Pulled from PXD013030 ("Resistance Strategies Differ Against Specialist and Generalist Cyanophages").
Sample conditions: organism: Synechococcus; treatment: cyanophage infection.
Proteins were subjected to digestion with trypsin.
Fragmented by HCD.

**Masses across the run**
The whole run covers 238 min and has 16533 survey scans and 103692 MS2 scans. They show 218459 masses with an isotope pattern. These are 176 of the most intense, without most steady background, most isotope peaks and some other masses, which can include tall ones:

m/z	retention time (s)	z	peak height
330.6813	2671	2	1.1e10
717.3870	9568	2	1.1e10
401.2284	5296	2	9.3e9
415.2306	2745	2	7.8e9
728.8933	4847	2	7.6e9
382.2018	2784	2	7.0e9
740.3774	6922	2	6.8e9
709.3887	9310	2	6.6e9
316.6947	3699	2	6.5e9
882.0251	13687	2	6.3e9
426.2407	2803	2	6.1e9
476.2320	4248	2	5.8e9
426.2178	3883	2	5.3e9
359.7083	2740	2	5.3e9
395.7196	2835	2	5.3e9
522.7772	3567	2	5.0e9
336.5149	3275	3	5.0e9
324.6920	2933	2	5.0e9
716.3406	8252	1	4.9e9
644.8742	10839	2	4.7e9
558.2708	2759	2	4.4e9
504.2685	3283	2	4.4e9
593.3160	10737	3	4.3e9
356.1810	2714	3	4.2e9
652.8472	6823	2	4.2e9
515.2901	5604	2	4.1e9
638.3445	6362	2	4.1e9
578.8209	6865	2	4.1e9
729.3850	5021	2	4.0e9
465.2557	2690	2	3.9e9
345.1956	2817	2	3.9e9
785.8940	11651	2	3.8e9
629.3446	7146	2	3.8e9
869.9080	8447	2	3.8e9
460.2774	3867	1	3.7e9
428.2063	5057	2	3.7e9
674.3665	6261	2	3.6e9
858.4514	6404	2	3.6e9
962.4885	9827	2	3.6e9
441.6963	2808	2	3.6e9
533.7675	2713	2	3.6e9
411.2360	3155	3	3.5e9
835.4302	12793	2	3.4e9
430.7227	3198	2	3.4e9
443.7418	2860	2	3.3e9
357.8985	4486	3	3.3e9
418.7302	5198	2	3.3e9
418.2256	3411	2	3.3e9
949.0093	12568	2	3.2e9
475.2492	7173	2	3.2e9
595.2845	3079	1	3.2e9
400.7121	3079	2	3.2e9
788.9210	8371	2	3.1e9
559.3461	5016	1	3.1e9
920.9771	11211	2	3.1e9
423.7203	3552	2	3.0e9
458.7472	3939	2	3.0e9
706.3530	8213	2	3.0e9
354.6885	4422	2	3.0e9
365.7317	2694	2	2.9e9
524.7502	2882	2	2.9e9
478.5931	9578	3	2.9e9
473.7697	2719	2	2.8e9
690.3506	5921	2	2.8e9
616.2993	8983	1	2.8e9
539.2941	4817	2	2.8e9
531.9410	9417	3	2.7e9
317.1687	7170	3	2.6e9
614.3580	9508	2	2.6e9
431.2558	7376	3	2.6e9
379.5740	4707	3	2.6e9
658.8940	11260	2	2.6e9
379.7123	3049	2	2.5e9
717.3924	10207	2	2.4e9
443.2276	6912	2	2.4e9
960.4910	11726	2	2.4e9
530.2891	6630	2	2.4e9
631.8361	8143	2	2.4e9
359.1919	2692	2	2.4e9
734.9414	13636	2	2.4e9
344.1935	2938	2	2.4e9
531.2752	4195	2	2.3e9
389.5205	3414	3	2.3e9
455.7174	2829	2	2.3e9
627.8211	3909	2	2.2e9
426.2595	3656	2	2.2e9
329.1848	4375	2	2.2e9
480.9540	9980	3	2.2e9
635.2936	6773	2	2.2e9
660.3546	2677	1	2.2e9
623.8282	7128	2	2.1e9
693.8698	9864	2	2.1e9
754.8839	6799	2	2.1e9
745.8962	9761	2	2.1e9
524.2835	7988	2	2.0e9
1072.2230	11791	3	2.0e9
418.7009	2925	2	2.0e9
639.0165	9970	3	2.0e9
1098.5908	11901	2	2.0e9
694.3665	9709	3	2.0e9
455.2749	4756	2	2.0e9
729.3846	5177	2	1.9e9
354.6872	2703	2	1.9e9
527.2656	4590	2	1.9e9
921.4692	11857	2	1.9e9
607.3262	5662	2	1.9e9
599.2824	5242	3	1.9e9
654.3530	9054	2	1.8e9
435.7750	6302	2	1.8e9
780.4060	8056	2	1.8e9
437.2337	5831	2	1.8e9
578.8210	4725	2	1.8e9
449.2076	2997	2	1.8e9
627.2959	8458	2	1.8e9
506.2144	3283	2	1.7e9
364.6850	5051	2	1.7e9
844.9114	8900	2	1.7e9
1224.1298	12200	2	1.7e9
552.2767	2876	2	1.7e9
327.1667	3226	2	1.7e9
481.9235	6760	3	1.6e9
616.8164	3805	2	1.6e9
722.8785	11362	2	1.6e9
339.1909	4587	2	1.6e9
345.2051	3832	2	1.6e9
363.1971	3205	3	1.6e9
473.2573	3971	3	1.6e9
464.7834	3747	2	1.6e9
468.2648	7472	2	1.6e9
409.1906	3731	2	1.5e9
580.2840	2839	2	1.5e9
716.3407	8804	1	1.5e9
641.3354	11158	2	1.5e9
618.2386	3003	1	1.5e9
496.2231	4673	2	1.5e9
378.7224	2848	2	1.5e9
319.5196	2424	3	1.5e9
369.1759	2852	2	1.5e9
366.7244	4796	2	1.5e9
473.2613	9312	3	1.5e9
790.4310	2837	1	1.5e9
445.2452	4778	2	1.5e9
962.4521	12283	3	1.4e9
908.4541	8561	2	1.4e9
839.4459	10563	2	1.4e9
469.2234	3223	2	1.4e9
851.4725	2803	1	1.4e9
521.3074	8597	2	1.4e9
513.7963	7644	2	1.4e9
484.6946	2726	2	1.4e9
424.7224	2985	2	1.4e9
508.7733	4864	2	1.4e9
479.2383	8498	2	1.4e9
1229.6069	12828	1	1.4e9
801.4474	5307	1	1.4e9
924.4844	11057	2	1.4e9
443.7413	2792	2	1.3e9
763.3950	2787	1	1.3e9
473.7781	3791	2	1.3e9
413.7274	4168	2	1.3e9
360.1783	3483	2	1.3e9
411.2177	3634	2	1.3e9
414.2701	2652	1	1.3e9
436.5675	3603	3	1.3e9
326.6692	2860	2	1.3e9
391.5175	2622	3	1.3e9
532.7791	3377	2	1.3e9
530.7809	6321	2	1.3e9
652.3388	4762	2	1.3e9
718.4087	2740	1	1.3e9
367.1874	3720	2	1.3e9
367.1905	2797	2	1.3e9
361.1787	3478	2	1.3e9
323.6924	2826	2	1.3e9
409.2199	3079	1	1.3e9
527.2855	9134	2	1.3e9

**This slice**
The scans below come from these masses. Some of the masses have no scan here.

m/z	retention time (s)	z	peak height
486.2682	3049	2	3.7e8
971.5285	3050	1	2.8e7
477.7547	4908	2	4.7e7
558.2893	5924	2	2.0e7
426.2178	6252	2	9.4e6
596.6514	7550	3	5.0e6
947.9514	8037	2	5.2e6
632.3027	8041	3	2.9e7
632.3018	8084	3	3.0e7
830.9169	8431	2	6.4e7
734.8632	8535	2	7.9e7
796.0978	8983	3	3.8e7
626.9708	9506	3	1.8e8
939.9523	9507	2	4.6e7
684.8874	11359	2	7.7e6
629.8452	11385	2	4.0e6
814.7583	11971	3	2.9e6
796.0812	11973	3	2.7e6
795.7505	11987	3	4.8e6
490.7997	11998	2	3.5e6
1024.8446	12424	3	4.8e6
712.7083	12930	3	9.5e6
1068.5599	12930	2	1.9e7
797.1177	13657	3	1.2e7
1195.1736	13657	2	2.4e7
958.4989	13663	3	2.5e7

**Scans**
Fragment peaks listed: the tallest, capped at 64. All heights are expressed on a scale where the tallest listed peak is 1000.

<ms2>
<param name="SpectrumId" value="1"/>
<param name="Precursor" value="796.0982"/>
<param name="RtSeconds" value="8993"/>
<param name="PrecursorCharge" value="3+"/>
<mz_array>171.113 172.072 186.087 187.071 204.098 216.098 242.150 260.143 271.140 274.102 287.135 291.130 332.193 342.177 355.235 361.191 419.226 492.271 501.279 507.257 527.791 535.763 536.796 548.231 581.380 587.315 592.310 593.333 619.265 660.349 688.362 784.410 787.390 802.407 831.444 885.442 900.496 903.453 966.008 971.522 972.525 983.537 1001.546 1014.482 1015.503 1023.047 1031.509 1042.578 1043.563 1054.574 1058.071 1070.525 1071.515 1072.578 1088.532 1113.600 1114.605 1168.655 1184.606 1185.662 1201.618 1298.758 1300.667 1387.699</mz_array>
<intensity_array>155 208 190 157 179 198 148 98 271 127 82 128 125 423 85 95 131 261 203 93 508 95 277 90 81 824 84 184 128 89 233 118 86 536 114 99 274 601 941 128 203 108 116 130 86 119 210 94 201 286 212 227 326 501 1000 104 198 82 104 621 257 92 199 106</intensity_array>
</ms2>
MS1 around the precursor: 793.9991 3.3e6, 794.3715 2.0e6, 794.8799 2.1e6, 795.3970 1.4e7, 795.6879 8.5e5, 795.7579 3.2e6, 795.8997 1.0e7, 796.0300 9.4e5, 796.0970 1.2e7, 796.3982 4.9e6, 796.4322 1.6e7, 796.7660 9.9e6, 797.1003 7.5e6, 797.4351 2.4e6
Sequence: AVAIMK[+57.0215]SAATALIGQTNTPASGGAK (prob. 55%); or AVAIM[+57.0215]KSAATALIGQTNTPASGGAK (prob. 20%)
Localization is not certain.
Fragment matches, assuming the first: 1088.532 y12 | 587.315 y7 | 1185.662 b12 | 903.453 y10 | 802.407 y9 | 527.791 b11-H2O++ | 1072.578 b11 | 1071.515 y12-NH3 | 1054.574 b11-H2O | 536.796 b11++ | 900.496 b9 | 492.271 b10-H2O++ | 1201.618 y13 | 688.362 y8 | 1070.525 y12-H2O | 1031.509 y11 | 501.279 b10++ | 216.098 internal TN | 186.087 internal GQ | 593.333 b12++ | 171.113 b2 | 242.150 b3 | 419.226 y5 | 1014.482 y11-NH3 | 332.193 y4 | 1001.546 b10 | 983.537 b10-H2O | 885.442 y10-H2O | 535.763 y12-H2O++ | 507.257 y11-H2O++ | 1298.758 b13 | 355.235 b4 | 592.310 y13-H2O++ | 287.135 internal GQT

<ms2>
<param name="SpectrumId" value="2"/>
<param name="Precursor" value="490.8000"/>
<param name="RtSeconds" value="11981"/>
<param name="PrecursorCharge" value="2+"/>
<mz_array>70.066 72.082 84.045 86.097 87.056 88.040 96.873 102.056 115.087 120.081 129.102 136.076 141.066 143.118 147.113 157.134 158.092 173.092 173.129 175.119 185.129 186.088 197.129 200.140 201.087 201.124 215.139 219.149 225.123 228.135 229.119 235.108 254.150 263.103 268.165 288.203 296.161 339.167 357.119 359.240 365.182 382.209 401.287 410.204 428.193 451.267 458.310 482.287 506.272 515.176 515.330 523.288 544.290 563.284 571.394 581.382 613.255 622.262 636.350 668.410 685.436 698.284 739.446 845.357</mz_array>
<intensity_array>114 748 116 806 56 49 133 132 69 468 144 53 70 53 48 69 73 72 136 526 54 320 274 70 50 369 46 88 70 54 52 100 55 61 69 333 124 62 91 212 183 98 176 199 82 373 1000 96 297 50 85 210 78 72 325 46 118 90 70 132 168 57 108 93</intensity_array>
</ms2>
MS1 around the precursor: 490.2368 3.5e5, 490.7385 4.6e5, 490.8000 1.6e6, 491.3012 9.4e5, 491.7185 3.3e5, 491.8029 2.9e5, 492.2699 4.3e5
Sequence: [-17.0265]-QLANLGLLR (prob. 99%)
Fragment matches: 458.310 y4 | 86.097 imm L/I | 175.119 y1 | 288.203 y2 | 571.394 y5 | 186.088 internal AN | 197.129 a2 | 523.288 b5 | 410.204 b4 | 401.287 y3 | 685.436 y6 | 668.410 y6-NH3 | 296.161 b3 | 84.045 a1 | 739.446 y7-NH3 | 382.209 a4 | 482.287 parent-NH3++ | 158.092 y1-NH3 | 563.284 b6-NH3 | 225.123 b2 | 200.140 internal NL-CO | 268.165 a3 | 157.134 internal LA-CO | 87.056 imm N | 228.135 internal NL | 185.129 internal LA

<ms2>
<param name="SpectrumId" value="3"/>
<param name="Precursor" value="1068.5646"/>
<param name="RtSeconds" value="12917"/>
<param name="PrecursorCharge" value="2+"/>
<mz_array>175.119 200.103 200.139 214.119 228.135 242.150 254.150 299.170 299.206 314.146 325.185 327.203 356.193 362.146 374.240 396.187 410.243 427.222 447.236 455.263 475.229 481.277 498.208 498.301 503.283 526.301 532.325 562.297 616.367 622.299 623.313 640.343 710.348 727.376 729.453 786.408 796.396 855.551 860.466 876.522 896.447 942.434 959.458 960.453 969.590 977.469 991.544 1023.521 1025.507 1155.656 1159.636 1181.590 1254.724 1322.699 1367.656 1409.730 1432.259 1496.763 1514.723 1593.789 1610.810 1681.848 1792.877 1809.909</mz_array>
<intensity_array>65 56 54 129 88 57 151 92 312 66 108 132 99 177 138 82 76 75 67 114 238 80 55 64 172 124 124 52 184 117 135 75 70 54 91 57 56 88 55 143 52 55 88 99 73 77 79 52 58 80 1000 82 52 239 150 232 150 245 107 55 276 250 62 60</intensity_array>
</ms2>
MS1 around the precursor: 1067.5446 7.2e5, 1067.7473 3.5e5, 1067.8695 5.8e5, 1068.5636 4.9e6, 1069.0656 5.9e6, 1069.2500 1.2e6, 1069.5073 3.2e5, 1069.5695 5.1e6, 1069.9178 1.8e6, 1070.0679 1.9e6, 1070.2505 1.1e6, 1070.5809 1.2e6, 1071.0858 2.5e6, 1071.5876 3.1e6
Sequence: VGGIQANSSYPADFLLENLK (prob. 90%)
Fragment matches: 1159.636 y10 | 299.206 a4 | 1610.810 y14 | 1681.848 y15 | 1496.763 y13 | 1322.699 y11 | 1409.730 y12 | 616.367 y5 | 503.283 y4 | 876.522 y7 | 374.240 y3 | 623.313 b7-NH3 | 327.203 b4 | 214.119 b3 | 526.301 b6 | 455.263 b5 | 960.453 b10-NH3 | 356.193 internal GGIQ | 299.170 internal GIQ | 729.453 y6 | 959.458 b10-H2O | 228.135 internal NL | 991.544 y8 | 977.469 b10 | 640.343 b7 | 710.348 b8-NH3 | 314.146 internal QAN | 498.301 a6 | 1792.877 y16-NH3 | 1809.909 y16 | 242.150 internal IQ | 796.396 b9-H2O | 200.103 internal QA | 1593.789 y14-NH3 | 727.376 b8 | 200.139 internal NL-CO | 896.447 y16-H2O++

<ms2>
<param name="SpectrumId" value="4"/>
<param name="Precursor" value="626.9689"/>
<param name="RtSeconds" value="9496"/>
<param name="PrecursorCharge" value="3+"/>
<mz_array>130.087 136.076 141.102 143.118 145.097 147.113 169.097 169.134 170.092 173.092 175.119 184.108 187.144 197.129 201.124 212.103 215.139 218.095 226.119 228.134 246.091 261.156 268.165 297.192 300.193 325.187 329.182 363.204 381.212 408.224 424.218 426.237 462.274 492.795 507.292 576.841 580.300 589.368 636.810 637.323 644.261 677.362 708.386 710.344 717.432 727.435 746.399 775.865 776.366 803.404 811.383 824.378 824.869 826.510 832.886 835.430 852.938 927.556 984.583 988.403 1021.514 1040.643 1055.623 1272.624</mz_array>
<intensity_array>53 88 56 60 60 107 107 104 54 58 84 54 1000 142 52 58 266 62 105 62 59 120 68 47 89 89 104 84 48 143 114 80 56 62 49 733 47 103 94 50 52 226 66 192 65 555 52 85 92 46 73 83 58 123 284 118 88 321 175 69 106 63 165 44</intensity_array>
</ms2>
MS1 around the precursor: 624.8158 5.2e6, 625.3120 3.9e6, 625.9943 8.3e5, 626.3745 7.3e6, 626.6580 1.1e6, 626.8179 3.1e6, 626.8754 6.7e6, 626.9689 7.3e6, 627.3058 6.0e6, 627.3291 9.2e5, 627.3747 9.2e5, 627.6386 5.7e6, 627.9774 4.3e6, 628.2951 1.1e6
Sequence: TLNMFGGHWGTPGVYNK (prob. 99%)
Fragment matches: 187.144 a2 | 832.886 y15++ | 215.139 b2 | 677.362 y6 | 710.344 y13++ | 197.129 b2-H2O | 261.156 y2 | 835.430 y8 | 424.218 y3 | 147.113 y1 | 1021.514 y9 | 329.182 b3 | 636.810 y12++ | 776.366 y14++ 13C | 136.076 imm Y | 775.865 y14++ | 824.378 y15-NH3++ | 218.095 internal NM-CO | 228.134 internal LN | 246.091 internal NM | 130.087 y1-NH3 | 1272.624 y12
Apparently also in the isolation window: VPAGPLQSLTLR [z=2] - 175.119 y1 | 268.165 b3 | 325.187 b4 | 589.368 y5 | 984.583 y9 | 1055.623 y10

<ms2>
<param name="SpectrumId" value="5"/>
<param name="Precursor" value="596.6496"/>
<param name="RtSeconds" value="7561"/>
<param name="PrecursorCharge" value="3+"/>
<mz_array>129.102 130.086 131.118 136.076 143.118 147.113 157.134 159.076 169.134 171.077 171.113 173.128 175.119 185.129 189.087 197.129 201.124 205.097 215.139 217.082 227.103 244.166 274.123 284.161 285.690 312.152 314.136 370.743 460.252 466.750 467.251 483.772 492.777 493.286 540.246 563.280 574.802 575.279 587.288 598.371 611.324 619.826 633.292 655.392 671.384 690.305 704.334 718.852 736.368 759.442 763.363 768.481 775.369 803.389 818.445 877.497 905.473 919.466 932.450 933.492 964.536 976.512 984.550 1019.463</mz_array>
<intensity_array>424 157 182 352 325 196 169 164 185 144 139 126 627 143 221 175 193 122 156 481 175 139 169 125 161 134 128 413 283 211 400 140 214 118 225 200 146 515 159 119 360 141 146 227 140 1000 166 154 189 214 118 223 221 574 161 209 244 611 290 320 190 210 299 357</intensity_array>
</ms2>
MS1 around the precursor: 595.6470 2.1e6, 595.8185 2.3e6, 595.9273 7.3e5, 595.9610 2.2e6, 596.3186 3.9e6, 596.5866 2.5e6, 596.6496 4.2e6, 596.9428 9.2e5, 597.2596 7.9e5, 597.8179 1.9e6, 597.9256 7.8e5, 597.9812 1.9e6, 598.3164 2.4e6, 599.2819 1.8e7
Sequence: RKEAIGLSEIDDAVDR via the M+1 peak (prob. 99%)
Fragment matches: 690.305 y6 | 175.119 y1 | 803.389 y7 | 575.279 y5 | 1019.463 y9 | 984.550 b9 | 460.252 y4 | 655.392 b6 | 768.481 b7 | 492.777 b9++ | 483.772 b9-H2O++ | 598.371 b5

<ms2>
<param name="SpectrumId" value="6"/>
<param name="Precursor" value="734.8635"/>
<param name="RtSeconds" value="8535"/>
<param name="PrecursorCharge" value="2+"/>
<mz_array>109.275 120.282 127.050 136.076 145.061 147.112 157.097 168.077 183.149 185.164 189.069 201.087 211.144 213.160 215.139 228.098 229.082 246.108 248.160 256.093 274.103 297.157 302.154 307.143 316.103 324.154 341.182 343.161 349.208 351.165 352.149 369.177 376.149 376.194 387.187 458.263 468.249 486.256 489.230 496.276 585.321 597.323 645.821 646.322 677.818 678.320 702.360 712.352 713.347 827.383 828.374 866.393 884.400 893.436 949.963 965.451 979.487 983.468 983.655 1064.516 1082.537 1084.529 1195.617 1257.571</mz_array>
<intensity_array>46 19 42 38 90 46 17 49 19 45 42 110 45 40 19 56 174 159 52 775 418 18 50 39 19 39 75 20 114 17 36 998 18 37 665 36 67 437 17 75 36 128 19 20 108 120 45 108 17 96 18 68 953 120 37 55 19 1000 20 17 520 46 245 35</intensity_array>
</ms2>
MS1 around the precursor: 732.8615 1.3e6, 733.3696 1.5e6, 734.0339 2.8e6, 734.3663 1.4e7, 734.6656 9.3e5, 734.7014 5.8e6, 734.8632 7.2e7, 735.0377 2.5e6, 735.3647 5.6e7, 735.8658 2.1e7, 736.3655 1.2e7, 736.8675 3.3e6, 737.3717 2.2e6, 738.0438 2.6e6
Sequence: [+57.0215]-DTLVVGDDTFTTK (prob. 65%); or D[+57.0215]TLVVGDDTFTTK (prob. 5%)
Localization is not certain.
Fragment matches, assuming the first: 983.468 y9 | 369.177 b3-H2O | 884.400 y8 | 256.093 b2-H2O | 387.187 b3 | 1082.537 y10 | 486.256 b4 | 274.103 b2 | 1195.617 y11 | 246.108 a2 | 597.323 y5 | 349.208 y3 | 712.352 y6 | 827.383 y7 | 145.061 a1 | 496.276 y4 | 866.393 y8-H2O | 468.249 b4-H2O | 965.451 y9-H2O | 248.160 y2 | 147.112 y1 | 185.164 internal LV-CO | 213.160 internal LV | 458.263 a4 | 585.321 b5 | 215.139 internal TL | 157.097 internal VG | 1064.516 y10-H2O

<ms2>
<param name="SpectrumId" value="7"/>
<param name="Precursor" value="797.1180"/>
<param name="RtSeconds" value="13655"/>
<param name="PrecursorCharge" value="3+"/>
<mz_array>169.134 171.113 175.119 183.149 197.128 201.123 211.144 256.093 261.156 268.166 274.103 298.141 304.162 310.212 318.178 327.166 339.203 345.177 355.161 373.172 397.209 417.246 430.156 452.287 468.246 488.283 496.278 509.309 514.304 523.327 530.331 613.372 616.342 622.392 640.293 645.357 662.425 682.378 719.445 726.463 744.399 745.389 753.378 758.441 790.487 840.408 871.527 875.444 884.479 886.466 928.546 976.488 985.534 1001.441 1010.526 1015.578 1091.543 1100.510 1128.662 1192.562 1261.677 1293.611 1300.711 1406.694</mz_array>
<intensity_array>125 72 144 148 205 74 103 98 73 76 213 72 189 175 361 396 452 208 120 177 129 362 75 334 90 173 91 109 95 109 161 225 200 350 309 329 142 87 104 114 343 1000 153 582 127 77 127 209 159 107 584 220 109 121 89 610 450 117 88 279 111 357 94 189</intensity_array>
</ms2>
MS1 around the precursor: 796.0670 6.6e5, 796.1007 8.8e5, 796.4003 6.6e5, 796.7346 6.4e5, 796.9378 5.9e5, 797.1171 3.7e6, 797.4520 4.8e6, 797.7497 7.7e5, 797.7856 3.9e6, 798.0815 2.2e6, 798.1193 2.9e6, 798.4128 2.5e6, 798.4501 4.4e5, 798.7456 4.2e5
Sequence: AVPIQLPIGAEGDLSGIIDLVGNK (prob. 99%)
Fragment matches: 1015.578 y10 | 928.546 y9 | 758.441 y7 | 339.203 internal PIQ | 417.246 y4 | 318.178 y3 | 622.392 b6 | 452.287 internal PIQL | 645.357 y6 | 373.172 internal GDLS | 310.212 internal VPI | 530.331 y5 | 884.479 y18++ | 662.425 internal PIQLPI | 871.527 y8 | 1261.677 b13 | 509.309 b5 | 719.445 b7 | 1300.711 y13 | 468.246 internal PIGAE | 1128.662 y11 | 268.166 b3 | 261.156 y2 | 171.113 b2

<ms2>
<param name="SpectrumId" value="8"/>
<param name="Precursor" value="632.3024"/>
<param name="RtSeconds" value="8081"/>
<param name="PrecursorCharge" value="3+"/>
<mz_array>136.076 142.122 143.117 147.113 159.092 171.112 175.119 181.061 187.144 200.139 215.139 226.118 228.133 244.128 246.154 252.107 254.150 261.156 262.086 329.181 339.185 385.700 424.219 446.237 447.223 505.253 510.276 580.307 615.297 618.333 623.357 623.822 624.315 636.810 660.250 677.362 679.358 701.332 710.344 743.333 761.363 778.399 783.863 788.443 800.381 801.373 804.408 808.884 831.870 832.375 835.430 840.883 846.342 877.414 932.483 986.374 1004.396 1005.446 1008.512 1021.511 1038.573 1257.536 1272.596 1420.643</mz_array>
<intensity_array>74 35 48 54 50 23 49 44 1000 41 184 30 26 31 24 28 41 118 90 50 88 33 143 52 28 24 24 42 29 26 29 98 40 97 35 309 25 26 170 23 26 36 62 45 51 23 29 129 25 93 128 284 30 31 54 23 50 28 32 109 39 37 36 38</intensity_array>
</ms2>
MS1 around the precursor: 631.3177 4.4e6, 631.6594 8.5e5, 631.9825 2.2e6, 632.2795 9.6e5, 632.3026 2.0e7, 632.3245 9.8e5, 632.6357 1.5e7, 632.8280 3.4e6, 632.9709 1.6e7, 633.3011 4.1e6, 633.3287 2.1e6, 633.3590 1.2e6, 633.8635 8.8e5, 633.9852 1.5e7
Compared with scan 4, this peptide measures about 16.00 Da heavier. Recurring here: scan 4's y1, y2, y3, y6, y8, y9, y12++ and y13++. Shifted by that mass, divided by the ion's charge: scan 4's y14++ to 783.863, y15++ to 840.883.
Sequence: TLNM[+15.9949]FGGHWGTPGVYNK (prob. 99%)
Fragment matches: 187.144 a2 | 677.362 y6 | 840.883 y15++ | 215.139 b2 | 710.344 y13++ | 424.219 y3 | 808.884 y15-CH4SO++ | 835.430 y8 | 261.156 y2 | 1021.511 y9 | 636.810 y12++ | 832.375 y15-NH3++ | 262.086 internal NM[+15.9949] | 339.185 y6++ | 136.076 imm Y | 783.863 y14++ | 147.113 y1 | 159.092 imm W | 329.181 b3 | 580.307 y5 | 200.139 internal LN-CO | 254.150 internal PGV | 244.128 y2-NH3 | 252.107 internal GGH | 228.133 internal LN | 831.870 y15-H2O++

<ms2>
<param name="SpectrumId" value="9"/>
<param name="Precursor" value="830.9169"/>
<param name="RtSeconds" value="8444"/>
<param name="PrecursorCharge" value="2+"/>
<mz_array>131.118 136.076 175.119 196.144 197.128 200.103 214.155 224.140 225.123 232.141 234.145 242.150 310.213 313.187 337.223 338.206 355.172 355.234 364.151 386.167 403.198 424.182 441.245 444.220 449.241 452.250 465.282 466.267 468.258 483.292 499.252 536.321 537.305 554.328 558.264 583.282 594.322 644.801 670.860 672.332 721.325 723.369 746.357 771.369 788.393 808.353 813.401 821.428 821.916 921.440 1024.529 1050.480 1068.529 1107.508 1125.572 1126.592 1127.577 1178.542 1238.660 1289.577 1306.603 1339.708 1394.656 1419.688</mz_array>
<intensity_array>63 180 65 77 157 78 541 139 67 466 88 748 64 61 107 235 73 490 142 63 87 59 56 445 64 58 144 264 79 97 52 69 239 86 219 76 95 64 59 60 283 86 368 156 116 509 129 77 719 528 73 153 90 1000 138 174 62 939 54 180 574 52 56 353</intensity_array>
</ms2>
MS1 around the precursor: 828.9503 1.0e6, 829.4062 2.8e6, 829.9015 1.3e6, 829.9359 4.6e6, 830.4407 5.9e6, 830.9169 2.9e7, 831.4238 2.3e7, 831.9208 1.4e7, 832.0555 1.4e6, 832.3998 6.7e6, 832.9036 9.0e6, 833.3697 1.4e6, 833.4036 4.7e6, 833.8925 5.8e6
Sequence: QLLQAGELSYNPDGR (prob. 99%)
Fragment matches: 1107.508 y10 | 1178.542 y11 | 242.150 b2 | 821.916 parent-H2O++ | 1306.603 y12 | 214.155 a2 | 921.440 y8 | 808.353 y7 | 355.234 b3 | 232.141 y2 | 444.220 y4 | 1419.688 y13 | 721.325 y6 | 466.267 b4-NH3 | 537.305 b5-NH3 | 338.206 b3-NH3 | 558.264 y5 | 136.076 imm Y | 1289.577 y12-NH3 | 1050.480 y9 | 465.282 b4-H2O | 224.140 b2-H2O | 337.223 b3-H2O | 483.292 b4 | 594.322 b6-NH3 | 723.369 b7-NH3 | 554.328 b5 | 200.103 internal QA | 536.321 b5-H2O | 225.123 b2-NH3 | 175.119 y1 | 644.801 y12-H2O++ | 386.167 internal QAGE | 313.187 internal LQA

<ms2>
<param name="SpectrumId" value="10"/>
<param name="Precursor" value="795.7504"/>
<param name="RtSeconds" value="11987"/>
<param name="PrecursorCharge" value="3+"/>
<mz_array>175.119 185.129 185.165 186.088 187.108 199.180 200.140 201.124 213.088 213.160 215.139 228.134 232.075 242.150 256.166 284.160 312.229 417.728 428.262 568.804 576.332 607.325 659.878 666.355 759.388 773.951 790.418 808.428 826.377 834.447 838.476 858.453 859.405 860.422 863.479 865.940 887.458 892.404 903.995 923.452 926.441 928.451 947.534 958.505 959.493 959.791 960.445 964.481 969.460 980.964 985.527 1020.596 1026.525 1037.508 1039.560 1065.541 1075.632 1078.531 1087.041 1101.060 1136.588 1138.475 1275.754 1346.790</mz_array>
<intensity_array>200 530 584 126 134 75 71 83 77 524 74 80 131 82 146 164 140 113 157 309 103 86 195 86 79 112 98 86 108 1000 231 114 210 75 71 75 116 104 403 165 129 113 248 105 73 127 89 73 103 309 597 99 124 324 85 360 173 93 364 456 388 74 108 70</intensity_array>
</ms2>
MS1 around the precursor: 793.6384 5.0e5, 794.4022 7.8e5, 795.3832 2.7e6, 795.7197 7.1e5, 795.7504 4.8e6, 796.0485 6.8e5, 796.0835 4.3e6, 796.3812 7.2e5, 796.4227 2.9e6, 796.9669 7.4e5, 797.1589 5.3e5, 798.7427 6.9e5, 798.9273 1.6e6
Sequence: LAAC[+57.0215]YMESLASLKIPATGYGIR (prob. 99%)
Fragment matches: 834.447 y8 | 985.527 y18++ | 185.129 b2 | 1101.060 y20++ | 903.995 y17++ | 1136.588 y21++ | 1065.541 y19++ | 947.534 y9 | 838.476 y16++ | 175.119 y1 | 1075.632 y10 | 256.166 b3 | 232.075 internal AC[+57.0215] | 417.728 y8++ | 773.951 y15++ | 1275.754 y12 | 666.355 y6 | 201.124 internal SL | 1346.790 y13

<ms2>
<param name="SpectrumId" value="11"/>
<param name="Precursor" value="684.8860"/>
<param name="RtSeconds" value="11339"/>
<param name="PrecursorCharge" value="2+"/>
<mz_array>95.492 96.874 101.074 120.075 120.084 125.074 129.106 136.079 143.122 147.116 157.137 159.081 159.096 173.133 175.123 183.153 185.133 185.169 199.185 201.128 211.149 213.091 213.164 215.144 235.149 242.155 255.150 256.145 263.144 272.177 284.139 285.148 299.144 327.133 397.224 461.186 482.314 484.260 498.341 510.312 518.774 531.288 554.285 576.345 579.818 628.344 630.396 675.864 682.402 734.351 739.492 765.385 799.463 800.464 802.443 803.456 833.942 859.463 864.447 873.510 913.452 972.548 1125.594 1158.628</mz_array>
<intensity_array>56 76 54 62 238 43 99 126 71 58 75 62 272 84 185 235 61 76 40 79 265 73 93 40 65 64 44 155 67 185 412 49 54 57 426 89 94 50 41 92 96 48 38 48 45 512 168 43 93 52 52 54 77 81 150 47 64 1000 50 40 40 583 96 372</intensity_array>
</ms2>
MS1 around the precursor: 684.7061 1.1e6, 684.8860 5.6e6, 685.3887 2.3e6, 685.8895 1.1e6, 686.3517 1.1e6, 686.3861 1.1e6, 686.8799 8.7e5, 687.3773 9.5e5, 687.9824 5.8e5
Sequence: LPWIGGDLQTLR (prob. 99%)
Fragment matches: 859.463 y8 | 972.548 y9 | 628.344 y11++ | 397.224 b3 | 284.139 internal PW | 1158.628 y10 | 630.396 y5 | 256.145 internal PW-CO | 802.443 y7 | 482.314 a4 | 510.312 b4 | 579.818 y10++

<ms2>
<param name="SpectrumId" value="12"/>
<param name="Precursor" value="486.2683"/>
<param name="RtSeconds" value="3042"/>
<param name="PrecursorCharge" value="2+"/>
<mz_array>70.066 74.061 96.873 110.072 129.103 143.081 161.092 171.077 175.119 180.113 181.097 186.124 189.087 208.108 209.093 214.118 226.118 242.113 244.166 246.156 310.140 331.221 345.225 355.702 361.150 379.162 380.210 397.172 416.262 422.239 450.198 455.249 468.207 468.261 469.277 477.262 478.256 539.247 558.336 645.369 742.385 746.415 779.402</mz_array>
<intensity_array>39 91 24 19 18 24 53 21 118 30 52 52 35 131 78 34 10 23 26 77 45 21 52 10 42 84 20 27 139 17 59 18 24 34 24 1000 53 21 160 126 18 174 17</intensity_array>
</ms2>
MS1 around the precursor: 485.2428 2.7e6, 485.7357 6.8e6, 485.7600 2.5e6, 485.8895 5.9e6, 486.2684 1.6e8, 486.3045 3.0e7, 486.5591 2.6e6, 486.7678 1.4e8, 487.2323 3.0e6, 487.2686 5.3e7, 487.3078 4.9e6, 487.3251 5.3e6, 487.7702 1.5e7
Sequence: QPTSAAAVAR (prob. 99%)
Fragment matches: 477.262 parent-H2O++ | 746.415 y8 | 558.336 y6 | 416.262 y4 | 208.108 b2-H2O | 645.369 y7 | 175.119 y1 | 74.061 imm T | 209.093 b2-NH3 | 246.156 y2 | 161.092 internal TS-CO | 345.225 y3 | 310.140 b3-NH3 | 70.066 imm P | 189.087 internal TS | 214.118 internal AAA | 397.172 b4-NH3 | 143.081 internal AA | 468.207 b5-NH3 | 539.247 b6-NH3 | 171.077 internal TS-H2O | 779.402 b9-H2O | 422.239 y9++ | 226.118 b2

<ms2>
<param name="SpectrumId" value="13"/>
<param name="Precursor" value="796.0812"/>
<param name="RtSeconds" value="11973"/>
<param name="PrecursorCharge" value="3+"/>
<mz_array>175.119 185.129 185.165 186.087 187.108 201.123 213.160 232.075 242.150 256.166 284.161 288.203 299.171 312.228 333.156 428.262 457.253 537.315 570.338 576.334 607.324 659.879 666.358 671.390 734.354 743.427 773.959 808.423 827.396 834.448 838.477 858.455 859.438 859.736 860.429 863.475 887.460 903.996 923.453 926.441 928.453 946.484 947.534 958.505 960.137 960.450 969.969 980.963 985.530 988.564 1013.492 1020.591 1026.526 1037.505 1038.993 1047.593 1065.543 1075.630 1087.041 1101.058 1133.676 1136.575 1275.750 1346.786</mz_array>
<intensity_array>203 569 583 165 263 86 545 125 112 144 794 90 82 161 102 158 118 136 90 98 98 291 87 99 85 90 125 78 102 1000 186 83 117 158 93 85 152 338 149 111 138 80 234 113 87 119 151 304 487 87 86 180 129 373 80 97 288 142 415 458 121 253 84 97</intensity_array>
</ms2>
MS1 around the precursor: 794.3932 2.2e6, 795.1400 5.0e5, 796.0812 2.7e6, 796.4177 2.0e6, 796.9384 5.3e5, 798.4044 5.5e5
Sequence: LAAC[+57.0215]YMESLASLKIPATGYGIR via the M+1 peak (prob. 99%)
Fragment matches: 834.448 y8 | 185.129 b2 | 985.530 y18++ | 1101.058 y20++ | 903.996 y17++ | 1065.543 y19++ | 1136.575 y21++ | 947.534 y9 | 175.119 y1 | 838.477 y16++ | 256.166 b3 | 1075.630 y10 | 773.959 y15++ | 1346.786 y13 | 288.203 y2 | 666.358 y6 | 1275.750 y12

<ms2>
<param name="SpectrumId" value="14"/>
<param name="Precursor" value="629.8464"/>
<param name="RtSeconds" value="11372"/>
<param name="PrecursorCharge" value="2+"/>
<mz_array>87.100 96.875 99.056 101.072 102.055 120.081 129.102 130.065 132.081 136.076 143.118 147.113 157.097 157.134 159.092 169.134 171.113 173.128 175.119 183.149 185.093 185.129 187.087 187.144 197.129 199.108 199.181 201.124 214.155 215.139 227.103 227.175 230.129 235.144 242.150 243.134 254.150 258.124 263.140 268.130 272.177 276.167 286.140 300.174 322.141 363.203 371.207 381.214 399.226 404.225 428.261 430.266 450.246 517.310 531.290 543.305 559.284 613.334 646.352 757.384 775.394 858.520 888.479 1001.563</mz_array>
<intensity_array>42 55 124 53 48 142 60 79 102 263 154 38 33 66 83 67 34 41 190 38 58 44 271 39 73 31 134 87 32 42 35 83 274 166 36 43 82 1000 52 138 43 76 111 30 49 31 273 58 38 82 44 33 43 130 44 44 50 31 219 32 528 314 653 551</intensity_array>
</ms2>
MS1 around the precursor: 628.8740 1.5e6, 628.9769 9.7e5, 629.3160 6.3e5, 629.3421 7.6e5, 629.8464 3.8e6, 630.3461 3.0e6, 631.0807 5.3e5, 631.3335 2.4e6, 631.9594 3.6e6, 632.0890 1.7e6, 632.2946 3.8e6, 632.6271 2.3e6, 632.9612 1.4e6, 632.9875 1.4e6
Sequence: AWLLEELQTR (prob. 99%)
Fragment matches: 258.124 b2 | 888.479 y7 | 1001.563 y8 | 775.394 y6 | 230.129 a2 | 371.207 b3 | 646.352 y5 | 175.119 y1 | 199.181 internal LL-CO | 517.310 y4 | 227.175 internal LL | 159.092 imm W | 404.225 y3 | 276.167 y2 | 101.072 imm Q | 102.055 imm E | 243.134 internal LE | 215.139 internal LE-CO | 242.150 internal LQ | 214.155 internal LQ-CO | 757.384 y6-H2O | 613.334 b5

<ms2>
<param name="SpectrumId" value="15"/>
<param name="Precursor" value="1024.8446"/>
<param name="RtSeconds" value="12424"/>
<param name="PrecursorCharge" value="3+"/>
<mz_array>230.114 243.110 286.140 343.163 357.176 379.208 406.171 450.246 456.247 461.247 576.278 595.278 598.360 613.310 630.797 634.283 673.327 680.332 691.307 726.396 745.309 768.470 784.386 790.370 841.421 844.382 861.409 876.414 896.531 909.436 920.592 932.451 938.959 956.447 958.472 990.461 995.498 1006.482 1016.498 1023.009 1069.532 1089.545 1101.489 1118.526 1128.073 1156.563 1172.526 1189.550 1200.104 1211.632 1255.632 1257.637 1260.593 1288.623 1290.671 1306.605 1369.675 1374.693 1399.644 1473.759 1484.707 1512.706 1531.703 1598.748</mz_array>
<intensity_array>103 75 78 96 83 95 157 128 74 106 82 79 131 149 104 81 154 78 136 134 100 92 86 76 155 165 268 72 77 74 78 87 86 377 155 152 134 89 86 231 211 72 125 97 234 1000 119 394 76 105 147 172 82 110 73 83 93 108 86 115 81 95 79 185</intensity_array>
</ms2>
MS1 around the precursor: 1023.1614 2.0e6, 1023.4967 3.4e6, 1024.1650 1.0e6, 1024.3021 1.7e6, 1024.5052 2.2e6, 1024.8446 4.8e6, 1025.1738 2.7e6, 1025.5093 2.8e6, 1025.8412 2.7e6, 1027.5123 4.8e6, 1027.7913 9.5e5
Sequence: IKADAVGLQAEDYVNDNVSIDDLYAGFR via the M+1 peak (prob. 99%)
Fragment matches: 1156.563 y10 | 956.447 y8 | 1069.532 y9 | 1598.748 y14 | 958.472 b18++ | 841.421 y7 | 613.310 y5 | 1255.632 y11 | 726.396 y6 | 598.360 b6 | 450.246 y4 | 1473.759 b14 | 1374.693 b13 | 1211.632 b12 | 343.163 internal DAVG | 379.208 y3 | 1369.675 y12 | 768.470 b8 | 357.176 internal ADAV | 1484.707 y13 | 286.140 internal DAV | 896.531 b9

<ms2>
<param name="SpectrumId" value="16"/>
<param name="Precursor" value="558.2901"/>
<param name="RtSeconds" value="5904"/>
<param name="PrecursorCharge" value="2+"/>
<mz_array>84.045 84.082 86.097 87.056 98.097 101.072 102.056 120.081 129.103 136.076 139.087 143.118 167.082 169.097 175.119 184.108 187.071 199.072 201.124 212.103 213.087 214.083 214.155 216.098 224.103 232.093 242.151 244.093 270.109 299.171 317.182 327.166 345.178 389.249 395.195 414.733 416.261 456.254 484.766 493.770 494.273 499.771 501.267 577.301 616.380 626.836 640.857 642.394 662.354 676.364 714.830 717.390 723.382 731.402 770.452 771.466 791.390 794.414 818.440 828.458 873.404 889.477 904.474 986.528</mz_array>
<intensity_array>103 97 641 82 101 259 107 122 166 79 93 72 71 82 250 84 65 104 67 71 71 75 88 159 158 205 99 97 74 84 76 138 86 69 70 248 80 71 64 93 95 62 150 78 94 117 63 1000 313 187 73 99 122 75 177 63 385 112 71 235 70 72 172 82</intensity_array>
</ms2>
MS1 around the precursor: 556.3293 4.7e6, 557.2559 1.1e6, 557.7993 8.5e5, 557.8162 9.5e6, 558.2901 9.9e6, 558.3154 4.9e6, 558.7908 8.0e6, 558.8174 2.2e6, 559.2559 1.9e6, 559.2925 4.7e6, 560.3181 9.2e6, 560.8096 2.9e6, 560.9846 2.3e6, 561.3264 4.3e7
Sequence: EGTPDSILQR (prob. 99%)
Fragment matches: 86.097 imm L/I | 101.072 imm Q | 175.119 y1 | 414.733 y7++ | 828.458 y7 | 102.056 a1 | 84.045 imm E-H2O | 494.273 y9++ 13C | 616.380 y5 | 493.770 y9++ | 986.528 y9 | 416.261 y3 | 731.402 y6 | 270.109 b3-H2O | 456.254 y8-H2O++ | 187.071 b2 | 484.766 y9-H2O++

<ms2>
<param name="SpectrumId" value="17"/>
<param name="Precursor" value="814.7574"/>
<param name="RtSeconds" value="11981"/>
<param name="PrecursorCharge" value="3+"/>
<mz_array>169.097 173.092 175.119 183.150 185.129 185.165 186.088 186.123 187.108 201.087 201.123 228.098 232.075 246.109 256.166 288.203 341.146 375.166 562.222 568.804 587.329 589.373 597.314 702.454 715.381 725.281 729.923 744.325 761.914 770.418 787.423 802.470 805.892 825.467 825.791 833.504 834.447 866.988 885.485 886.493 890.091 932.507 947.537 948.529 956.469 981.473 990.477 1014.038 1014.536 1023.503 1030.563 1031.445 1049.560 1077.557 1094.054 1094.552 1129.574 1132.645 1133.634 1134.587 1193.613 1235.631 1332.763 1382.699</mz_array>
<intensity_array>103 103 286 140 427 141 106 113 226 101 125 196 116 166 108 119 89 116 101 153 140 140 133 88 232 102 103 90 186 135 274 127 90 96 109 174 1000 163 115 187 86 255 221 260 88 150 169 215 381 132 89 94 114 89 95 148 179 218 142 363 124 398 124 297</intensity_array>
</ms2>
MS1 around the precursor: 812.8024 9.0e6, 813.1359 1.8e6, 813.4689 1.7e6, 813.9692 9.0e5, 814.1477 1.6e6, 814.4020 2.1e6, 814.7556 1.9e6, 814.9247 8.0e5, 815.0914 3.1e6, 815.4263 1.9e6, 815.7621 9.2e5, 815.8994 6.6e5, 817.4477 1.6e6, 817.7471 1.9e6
Compared with scan 10, this peptide measures about 57.02 Da heavier. Recurring here: scan 10's b2, b3, y1, y8 and y9. Moved by the same mass, divided by the ion's charge: that scan's y10 to 1132.645, y12 to 1332.763, y15++ to 802.470, y16++ to 866.988, y17++ to 932.507.
Sequence: LAAC[+57.0215]YMESLASLK[+57.0215]IPATGYGIR (prob. 90%)
Fragment matches: 834.447 y8 | 185.129 b2 | 1014.536 y18++ 13C | 1134.587 b21++ | 175.119 y1 | 932.507 y17++ | 947.537 y9 | 1132.645 y10 | 1014.038 y18++ | 1129.574 y20++ | 866.988 y16++ | 1094.552 y19++ 13C | 802.470 y15++ | 1332.763 y12 | 288.203 y2 | 256.166 b3 | 1094.054 y19++

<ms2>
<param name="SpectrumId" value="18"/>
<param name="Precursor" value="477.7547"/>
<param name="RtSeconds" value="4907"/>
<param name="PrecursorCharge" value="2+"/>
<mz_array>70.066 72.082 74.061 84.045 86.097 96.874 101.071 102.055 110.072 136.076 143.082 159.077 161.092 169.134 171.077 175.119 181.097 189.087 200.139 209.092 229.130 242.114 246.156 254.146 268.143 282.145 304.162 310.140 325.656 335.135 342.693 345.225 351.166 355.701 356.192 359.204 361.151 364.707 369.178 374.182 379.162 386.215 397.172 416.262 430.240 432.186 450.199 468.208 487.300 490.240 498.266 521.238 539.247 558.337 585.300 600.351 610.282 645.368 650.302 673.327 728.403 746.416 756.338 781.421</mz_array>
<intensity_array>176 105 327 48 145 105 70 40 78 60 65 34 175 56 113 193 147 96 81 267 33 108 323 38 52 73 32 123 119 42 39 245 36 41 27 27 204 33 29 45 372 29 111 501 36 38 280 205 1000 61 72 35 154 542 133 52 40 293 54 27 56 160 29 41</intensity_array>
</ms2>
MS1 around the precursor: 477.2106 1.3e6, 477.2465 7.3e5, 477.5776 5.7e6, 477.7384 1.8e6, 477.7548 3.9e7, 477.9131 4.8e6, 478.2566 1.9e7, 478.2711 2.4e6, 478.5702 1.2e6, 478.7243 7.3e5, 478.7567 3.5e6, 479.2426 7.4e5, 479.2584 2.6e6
Compared with scan 12, this peptide measures about 17.03 Da lighter. Recurring here: scan 12's y1, y2, y3, y4, y6, y7 and y8. Moved by the same mass: scan 12's b2 to 209.092.
Sequence: [-17.0265]-QPTSAAAVAR (prob. 99%)
Fragment matches: 487.300 y5 | 558.337 y6 | 416.262 y4 | 379.162 b4-H2O | 74.061 imm T | 246.156 y2 | 645.368 y7 | 450.199 b5-H2O | 209.092 b2 | 345.225 y3 | 468.208 b5 | 175.119 y1 | 70.066 imm P | 161.092 internal TS-CO | 746.416 y8 | 539.247 b6 | 181.097 a2 | 310.140 b3 | 171.077 internal TS-H2O | 397.172 b4 | 72.082 imm V | 189.087 internal TS | 282.145 a3 | 101.071 imm Q | 143.082 internal AA | 728.403 y8-H2O | 84.045 a1 | 610.282 b7 | 521.238 b6-H2O | 159.077 internal SA | 364.707 y8-H2O++ | 229.130 y2-NH3 | 369.178 a4

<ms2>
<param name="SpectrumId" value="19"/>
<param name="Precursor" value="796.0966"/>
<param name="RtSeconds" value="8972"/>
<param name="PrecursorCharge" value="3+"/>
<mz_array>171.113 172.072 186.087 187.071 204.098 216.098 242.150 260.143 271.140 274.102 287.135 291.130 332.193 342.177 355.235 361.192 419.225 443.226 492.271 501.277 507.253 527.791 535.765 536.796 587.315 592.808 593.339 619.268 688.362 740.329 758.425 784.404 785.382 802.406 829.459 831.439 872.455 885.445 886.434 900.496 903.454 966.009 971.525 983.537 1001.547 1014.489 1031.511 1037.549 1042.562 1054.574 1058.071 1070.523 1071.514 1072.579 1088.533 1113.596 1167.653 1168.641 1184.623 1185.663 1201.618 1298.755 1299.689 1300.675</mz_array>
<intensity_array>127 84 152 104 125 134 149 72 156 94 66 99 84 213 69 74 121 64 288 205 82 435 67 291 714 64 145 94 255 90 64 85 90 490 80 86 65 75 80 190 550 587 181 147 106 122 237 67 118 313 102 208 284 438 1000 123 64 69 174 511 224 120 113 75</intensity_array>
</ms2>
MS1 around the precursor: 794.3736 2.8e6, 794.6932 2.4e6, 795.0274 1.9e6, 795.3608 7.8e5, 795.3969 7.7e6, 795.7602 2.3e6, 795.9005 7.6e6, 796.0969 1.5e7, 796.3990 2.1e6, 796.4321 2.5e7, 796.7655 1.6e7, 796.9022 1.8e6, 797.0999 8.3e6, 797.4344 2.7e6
Sequence: AVAIMK[+57.0215]SAATALIGQTNTPASGGAK (prob. 55%); or AVAIM[+57.0215]KSAATALIGQTNTPASGGAK (prob. 20%)
Localization is not certain.
Fragment matches, assuming the first: 1088.533 y12 | 587.315 y7 | 903.454 y10 | 1185.663 b12 | 802.406 y9 | 1072.579 b11 | 527.791 b11-H2O++ | 1054.574 b11-H2O | 536.796 b11++ | 492.271 b10-H2O++ | 1071.514 y12-NH3 | 688.362 y8 | 1031.511 y11 | 1201.618 y13 | 1070.523 y12-H2O | 501.277 b10++ | 900.496 b9 | 186.087 internal GQ | 242.150 b3 | 983.537 b10-H2O | 593.339 b12++ | 216.098 internal TN | 171.113 b2 | 1014.489 y11-NH3 | 419.225 y5 | 1298.755 b13 | 1001.547 b10 | 785.382 y9-NH3 | 332.193 y4 | 507.253 y11-H2O++ | 886.434 y10-NH3 | 829.459 b8 | 885.445 y10-H2O | 355.235 b4 | 1168.641 b12-NH3 | 535.765 y12-H2O++ | 287.135 internal GQT | 443.226 y10-H2O++ | 758.425 b7 | 1167.653 b12-H2O

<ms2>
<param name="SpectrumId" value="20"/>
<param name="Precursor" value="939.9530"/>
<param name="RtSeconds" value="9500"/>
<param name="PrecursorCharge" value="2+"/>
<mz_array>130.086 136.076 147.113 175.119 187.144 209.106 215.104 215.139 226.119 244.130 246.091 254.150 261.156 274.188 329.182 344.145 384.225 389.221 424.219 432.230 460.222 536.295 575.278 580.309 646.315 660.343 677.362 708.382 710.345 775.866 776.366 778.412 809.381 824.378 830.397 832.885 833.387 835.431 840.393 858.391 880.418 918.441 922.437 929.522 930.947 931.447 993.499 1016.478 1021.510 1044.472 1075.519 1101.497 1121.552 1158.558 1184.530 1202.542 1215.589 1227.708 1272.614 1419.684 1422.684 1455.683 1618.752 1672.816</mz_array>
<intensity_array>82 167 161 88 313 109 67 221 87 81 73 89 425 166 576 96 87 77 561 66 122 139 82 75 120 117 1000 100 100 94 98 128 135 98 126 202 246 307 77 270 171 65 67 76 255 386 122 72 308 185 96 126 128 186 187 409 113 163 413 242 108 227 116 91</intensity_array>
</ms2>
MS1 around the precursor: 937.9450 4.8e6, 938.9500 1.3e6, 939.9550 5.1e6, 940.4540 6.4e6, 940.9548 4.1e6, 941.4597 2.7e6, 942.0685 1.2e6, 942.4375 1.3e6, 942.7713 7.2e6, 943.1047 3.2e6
Same neutral mass as scan 4, at another charge and at about the same time. Recurring here: scan 4's y3, y6, y8, y9, y12, y13++, y14++ and y15++.
Sequence: TLNMFGGHWGTPGVYNK (prob. 99%)
Fragment matches: 677.362 y6 | 329.182 b3 | 424.219 y3 | 261.156 y2 | 1272.614 y12 | 1202.542 b11 | 931.447 parent-NH3++ | 187.144 a2 | 1021.510 y9 | 835.431 y8 | 858.391 b8 | 930.947 parent-H2O++ | 833.387 y15++ 13C | 1419.684 y13 | 1455.683 b14 | 215.139 b2 | 832.885 y15++ | 1184.530 b11-H2O | 1044.472 b9 | 880.418 y16-H2O++ | 136.076 imm Y | 147.113 y1 | 778.412 y7 | 1101.497 b10 | 830.397 a8 | 460.222 b4 | 1618.752 b15 | 1215.589 y11 | 710.345 y13++ | 776.366 y14++ 13C | 824.378 y15-NH3++ | 775.866 y14++ | 254.150 internal PGV | 130.086 y1-NH3 | 244.130 y2-NH3 | 580.309 y5 | 246.091 internal NM | 1016.478 a9 | 432.230 a4

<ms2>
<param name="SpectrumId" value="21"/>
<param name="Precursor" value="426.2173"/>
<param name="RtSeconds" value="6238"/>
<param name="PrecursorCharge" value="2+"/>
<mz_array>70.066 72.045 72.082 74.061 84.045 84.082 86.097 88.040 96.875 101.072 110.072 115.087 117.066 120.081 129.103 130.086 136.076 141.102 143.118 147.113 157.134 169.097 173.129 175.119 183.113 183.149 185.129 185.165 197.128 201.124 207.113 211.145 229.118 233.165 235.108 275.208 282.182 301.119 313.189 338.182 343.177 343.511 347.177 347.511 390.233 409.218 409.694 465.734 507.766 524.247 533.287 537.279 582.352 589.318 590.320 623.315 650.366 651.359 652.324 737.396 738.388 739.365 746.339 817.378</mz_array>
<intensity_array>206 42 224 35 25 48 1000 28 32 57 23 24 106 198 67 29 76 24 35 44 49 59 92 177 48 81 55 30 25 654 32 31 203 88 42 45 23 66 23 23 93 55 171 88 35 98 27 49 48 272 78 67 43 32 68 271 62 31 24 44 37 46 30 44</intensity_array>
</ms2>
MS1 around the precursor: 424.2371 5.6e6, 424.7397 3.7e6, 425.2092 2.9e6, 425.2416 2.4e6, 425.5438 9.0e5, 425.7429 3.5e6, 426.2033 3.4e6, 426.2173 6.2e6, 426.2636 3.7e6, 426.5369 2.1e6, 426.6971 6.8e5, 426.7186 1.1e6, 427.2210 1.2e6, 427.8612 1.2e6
Sequence: DLVDAYR (prob. 95%)
Fragment matches: 86.097 imm L/I | 201.124 a2 | 524.247 y4 | 623.315 y5 | 72.082 imm V | 229.118 b2 | 175.119 y1 | 409.218 y3 | 136.076 imm Y | 235.108 internal AY | 207.113 internal AY-CO | 88.040 a1 | 338.182 y2

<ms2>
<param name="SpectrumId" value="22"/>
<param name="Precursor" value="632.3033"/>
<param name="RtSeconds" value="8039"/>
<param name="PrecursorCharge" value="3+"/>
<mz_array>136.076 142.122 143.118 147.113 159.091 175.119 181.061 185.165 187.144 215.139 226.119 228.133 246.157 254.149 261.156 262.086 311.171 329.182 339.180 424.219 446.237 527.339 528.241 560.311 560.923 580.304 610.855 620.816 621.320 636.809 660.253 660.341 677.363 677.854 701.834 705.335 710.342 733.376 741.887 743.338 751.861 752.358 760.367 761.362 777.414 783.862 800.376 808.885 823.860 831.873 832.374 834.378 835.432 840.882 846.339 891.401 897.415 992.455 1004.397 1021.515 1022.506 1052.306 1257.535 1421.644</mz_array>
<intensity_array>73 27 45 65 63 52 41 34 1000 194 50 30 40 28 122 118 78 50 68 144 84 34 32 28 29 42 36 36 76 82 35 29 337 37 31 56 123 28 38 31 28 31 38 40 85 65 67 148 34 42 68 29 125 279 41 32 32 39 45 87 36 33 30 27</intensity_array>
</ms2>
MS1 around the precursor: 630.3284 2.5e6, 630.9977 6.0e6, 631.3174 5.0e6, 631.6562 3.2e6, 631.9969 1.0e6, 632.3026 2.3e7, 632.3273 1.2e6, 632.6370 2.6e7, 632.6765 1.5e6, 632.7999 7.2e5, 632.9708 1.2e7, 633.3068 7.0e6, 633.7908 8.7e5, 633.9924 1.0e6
Same precursor as scan 8. The peaks in common include that scan's y6, y6++, y8, y9, y12++, y13++, y14++ and y15++.
Sequence: TLNM[+15.9949]FGGHWGTPGVYNK (prob. 99%)
Fragment matches: 187.144 a2 | 677.363 y6 | 840.882 y15++ | 215.139 b2 | 808.885 y15-CH4SO++ | 424.219 y3 | 835.432 y8 | 710.342 y13++ | 261.156 y2 | 262.086 internal NM[+15.9949] | 1021.515 y9 | 636.809 y12++ | 311.171 b3-H2O | 136.076 imm Y | 339.180 y6++ | 832.374 y15-NH3++ | 147.113 y1 | 783.862 y14++ | 159.091 imm W | 329.182 b3 | 580.304 y5 | 831.873 y15-H2O++ | 701.834 y13-NH3++ | 752.358 y14-CH4SO++ 13C | 228.133 internal LN | 560.923 y15+++ | 660.341 y6-NH3 | 254.149 internal PGV | 751.861 y14-CH4SO++

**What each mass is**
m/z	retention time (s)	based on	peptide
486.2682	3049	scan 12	QPTSAAAVAR
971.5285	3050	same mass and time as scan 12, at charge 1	QPTSAAAVAR
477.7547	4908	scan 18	[-17.0265]-QPTSAAAVAR
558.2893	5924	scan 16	EGTPDSILQR
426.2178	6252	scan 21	DLVDAYR
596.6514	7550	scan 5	RKEAIGLSEIDDAVDR via the M+1 peak
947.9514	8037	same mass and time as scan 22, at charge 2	TLNM[+15.9949]FGGHWGTPGVYNK
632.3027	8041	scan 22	TLNM[+15.9949]FGGHWGTPGVYNK
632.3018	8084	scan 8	TLNM[+15.9949]FGGHWGTPGVYNK
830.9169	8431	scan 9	QLLQAGELSYNPDGR
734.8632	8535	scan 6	[+57.0215]-DTLVVGDDTFTTK (uncertain)
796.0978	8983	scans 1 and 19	AVAIMK[+57.0215]SAATALIGQTNTPASGGAK (uncertain)
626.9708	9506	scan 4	TLNMFGGHWGTPGVYNK
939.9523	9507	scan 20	TLNMFGGHWGTPGVYNK
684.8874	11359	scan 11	LPWIGGDLQTLR
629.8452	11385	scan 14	AWLLEELQTR
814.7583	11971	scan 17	LAAC[+57.0215]YMESLASLK[+57.0215]IPATGYGIR
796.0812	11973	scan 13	LAAC[+57.0215]YMESLASLKIPATGYGIR via the M+1 peak
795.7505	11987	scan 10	LAAC[+57.0215]YMESLASLKIPATGYGIR
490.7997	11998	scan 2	[-17.0265]-QLANLGLLR
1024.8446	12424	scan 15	IKADAVGLQAEDYVNDNVSIDDLYAGFR via the M+1 peak
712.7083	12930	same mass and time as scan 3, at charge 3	VGGIQANSSYPADFLLENLK
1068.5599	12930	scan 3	VGGIQANSSYPADFLLENLK
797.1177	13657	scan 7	AVPIQLPIGAEGDLSGIIDLVGNK
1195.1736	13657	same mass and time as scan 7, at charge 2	AVPIQLPIGAEGDLSGIIDLVGNK
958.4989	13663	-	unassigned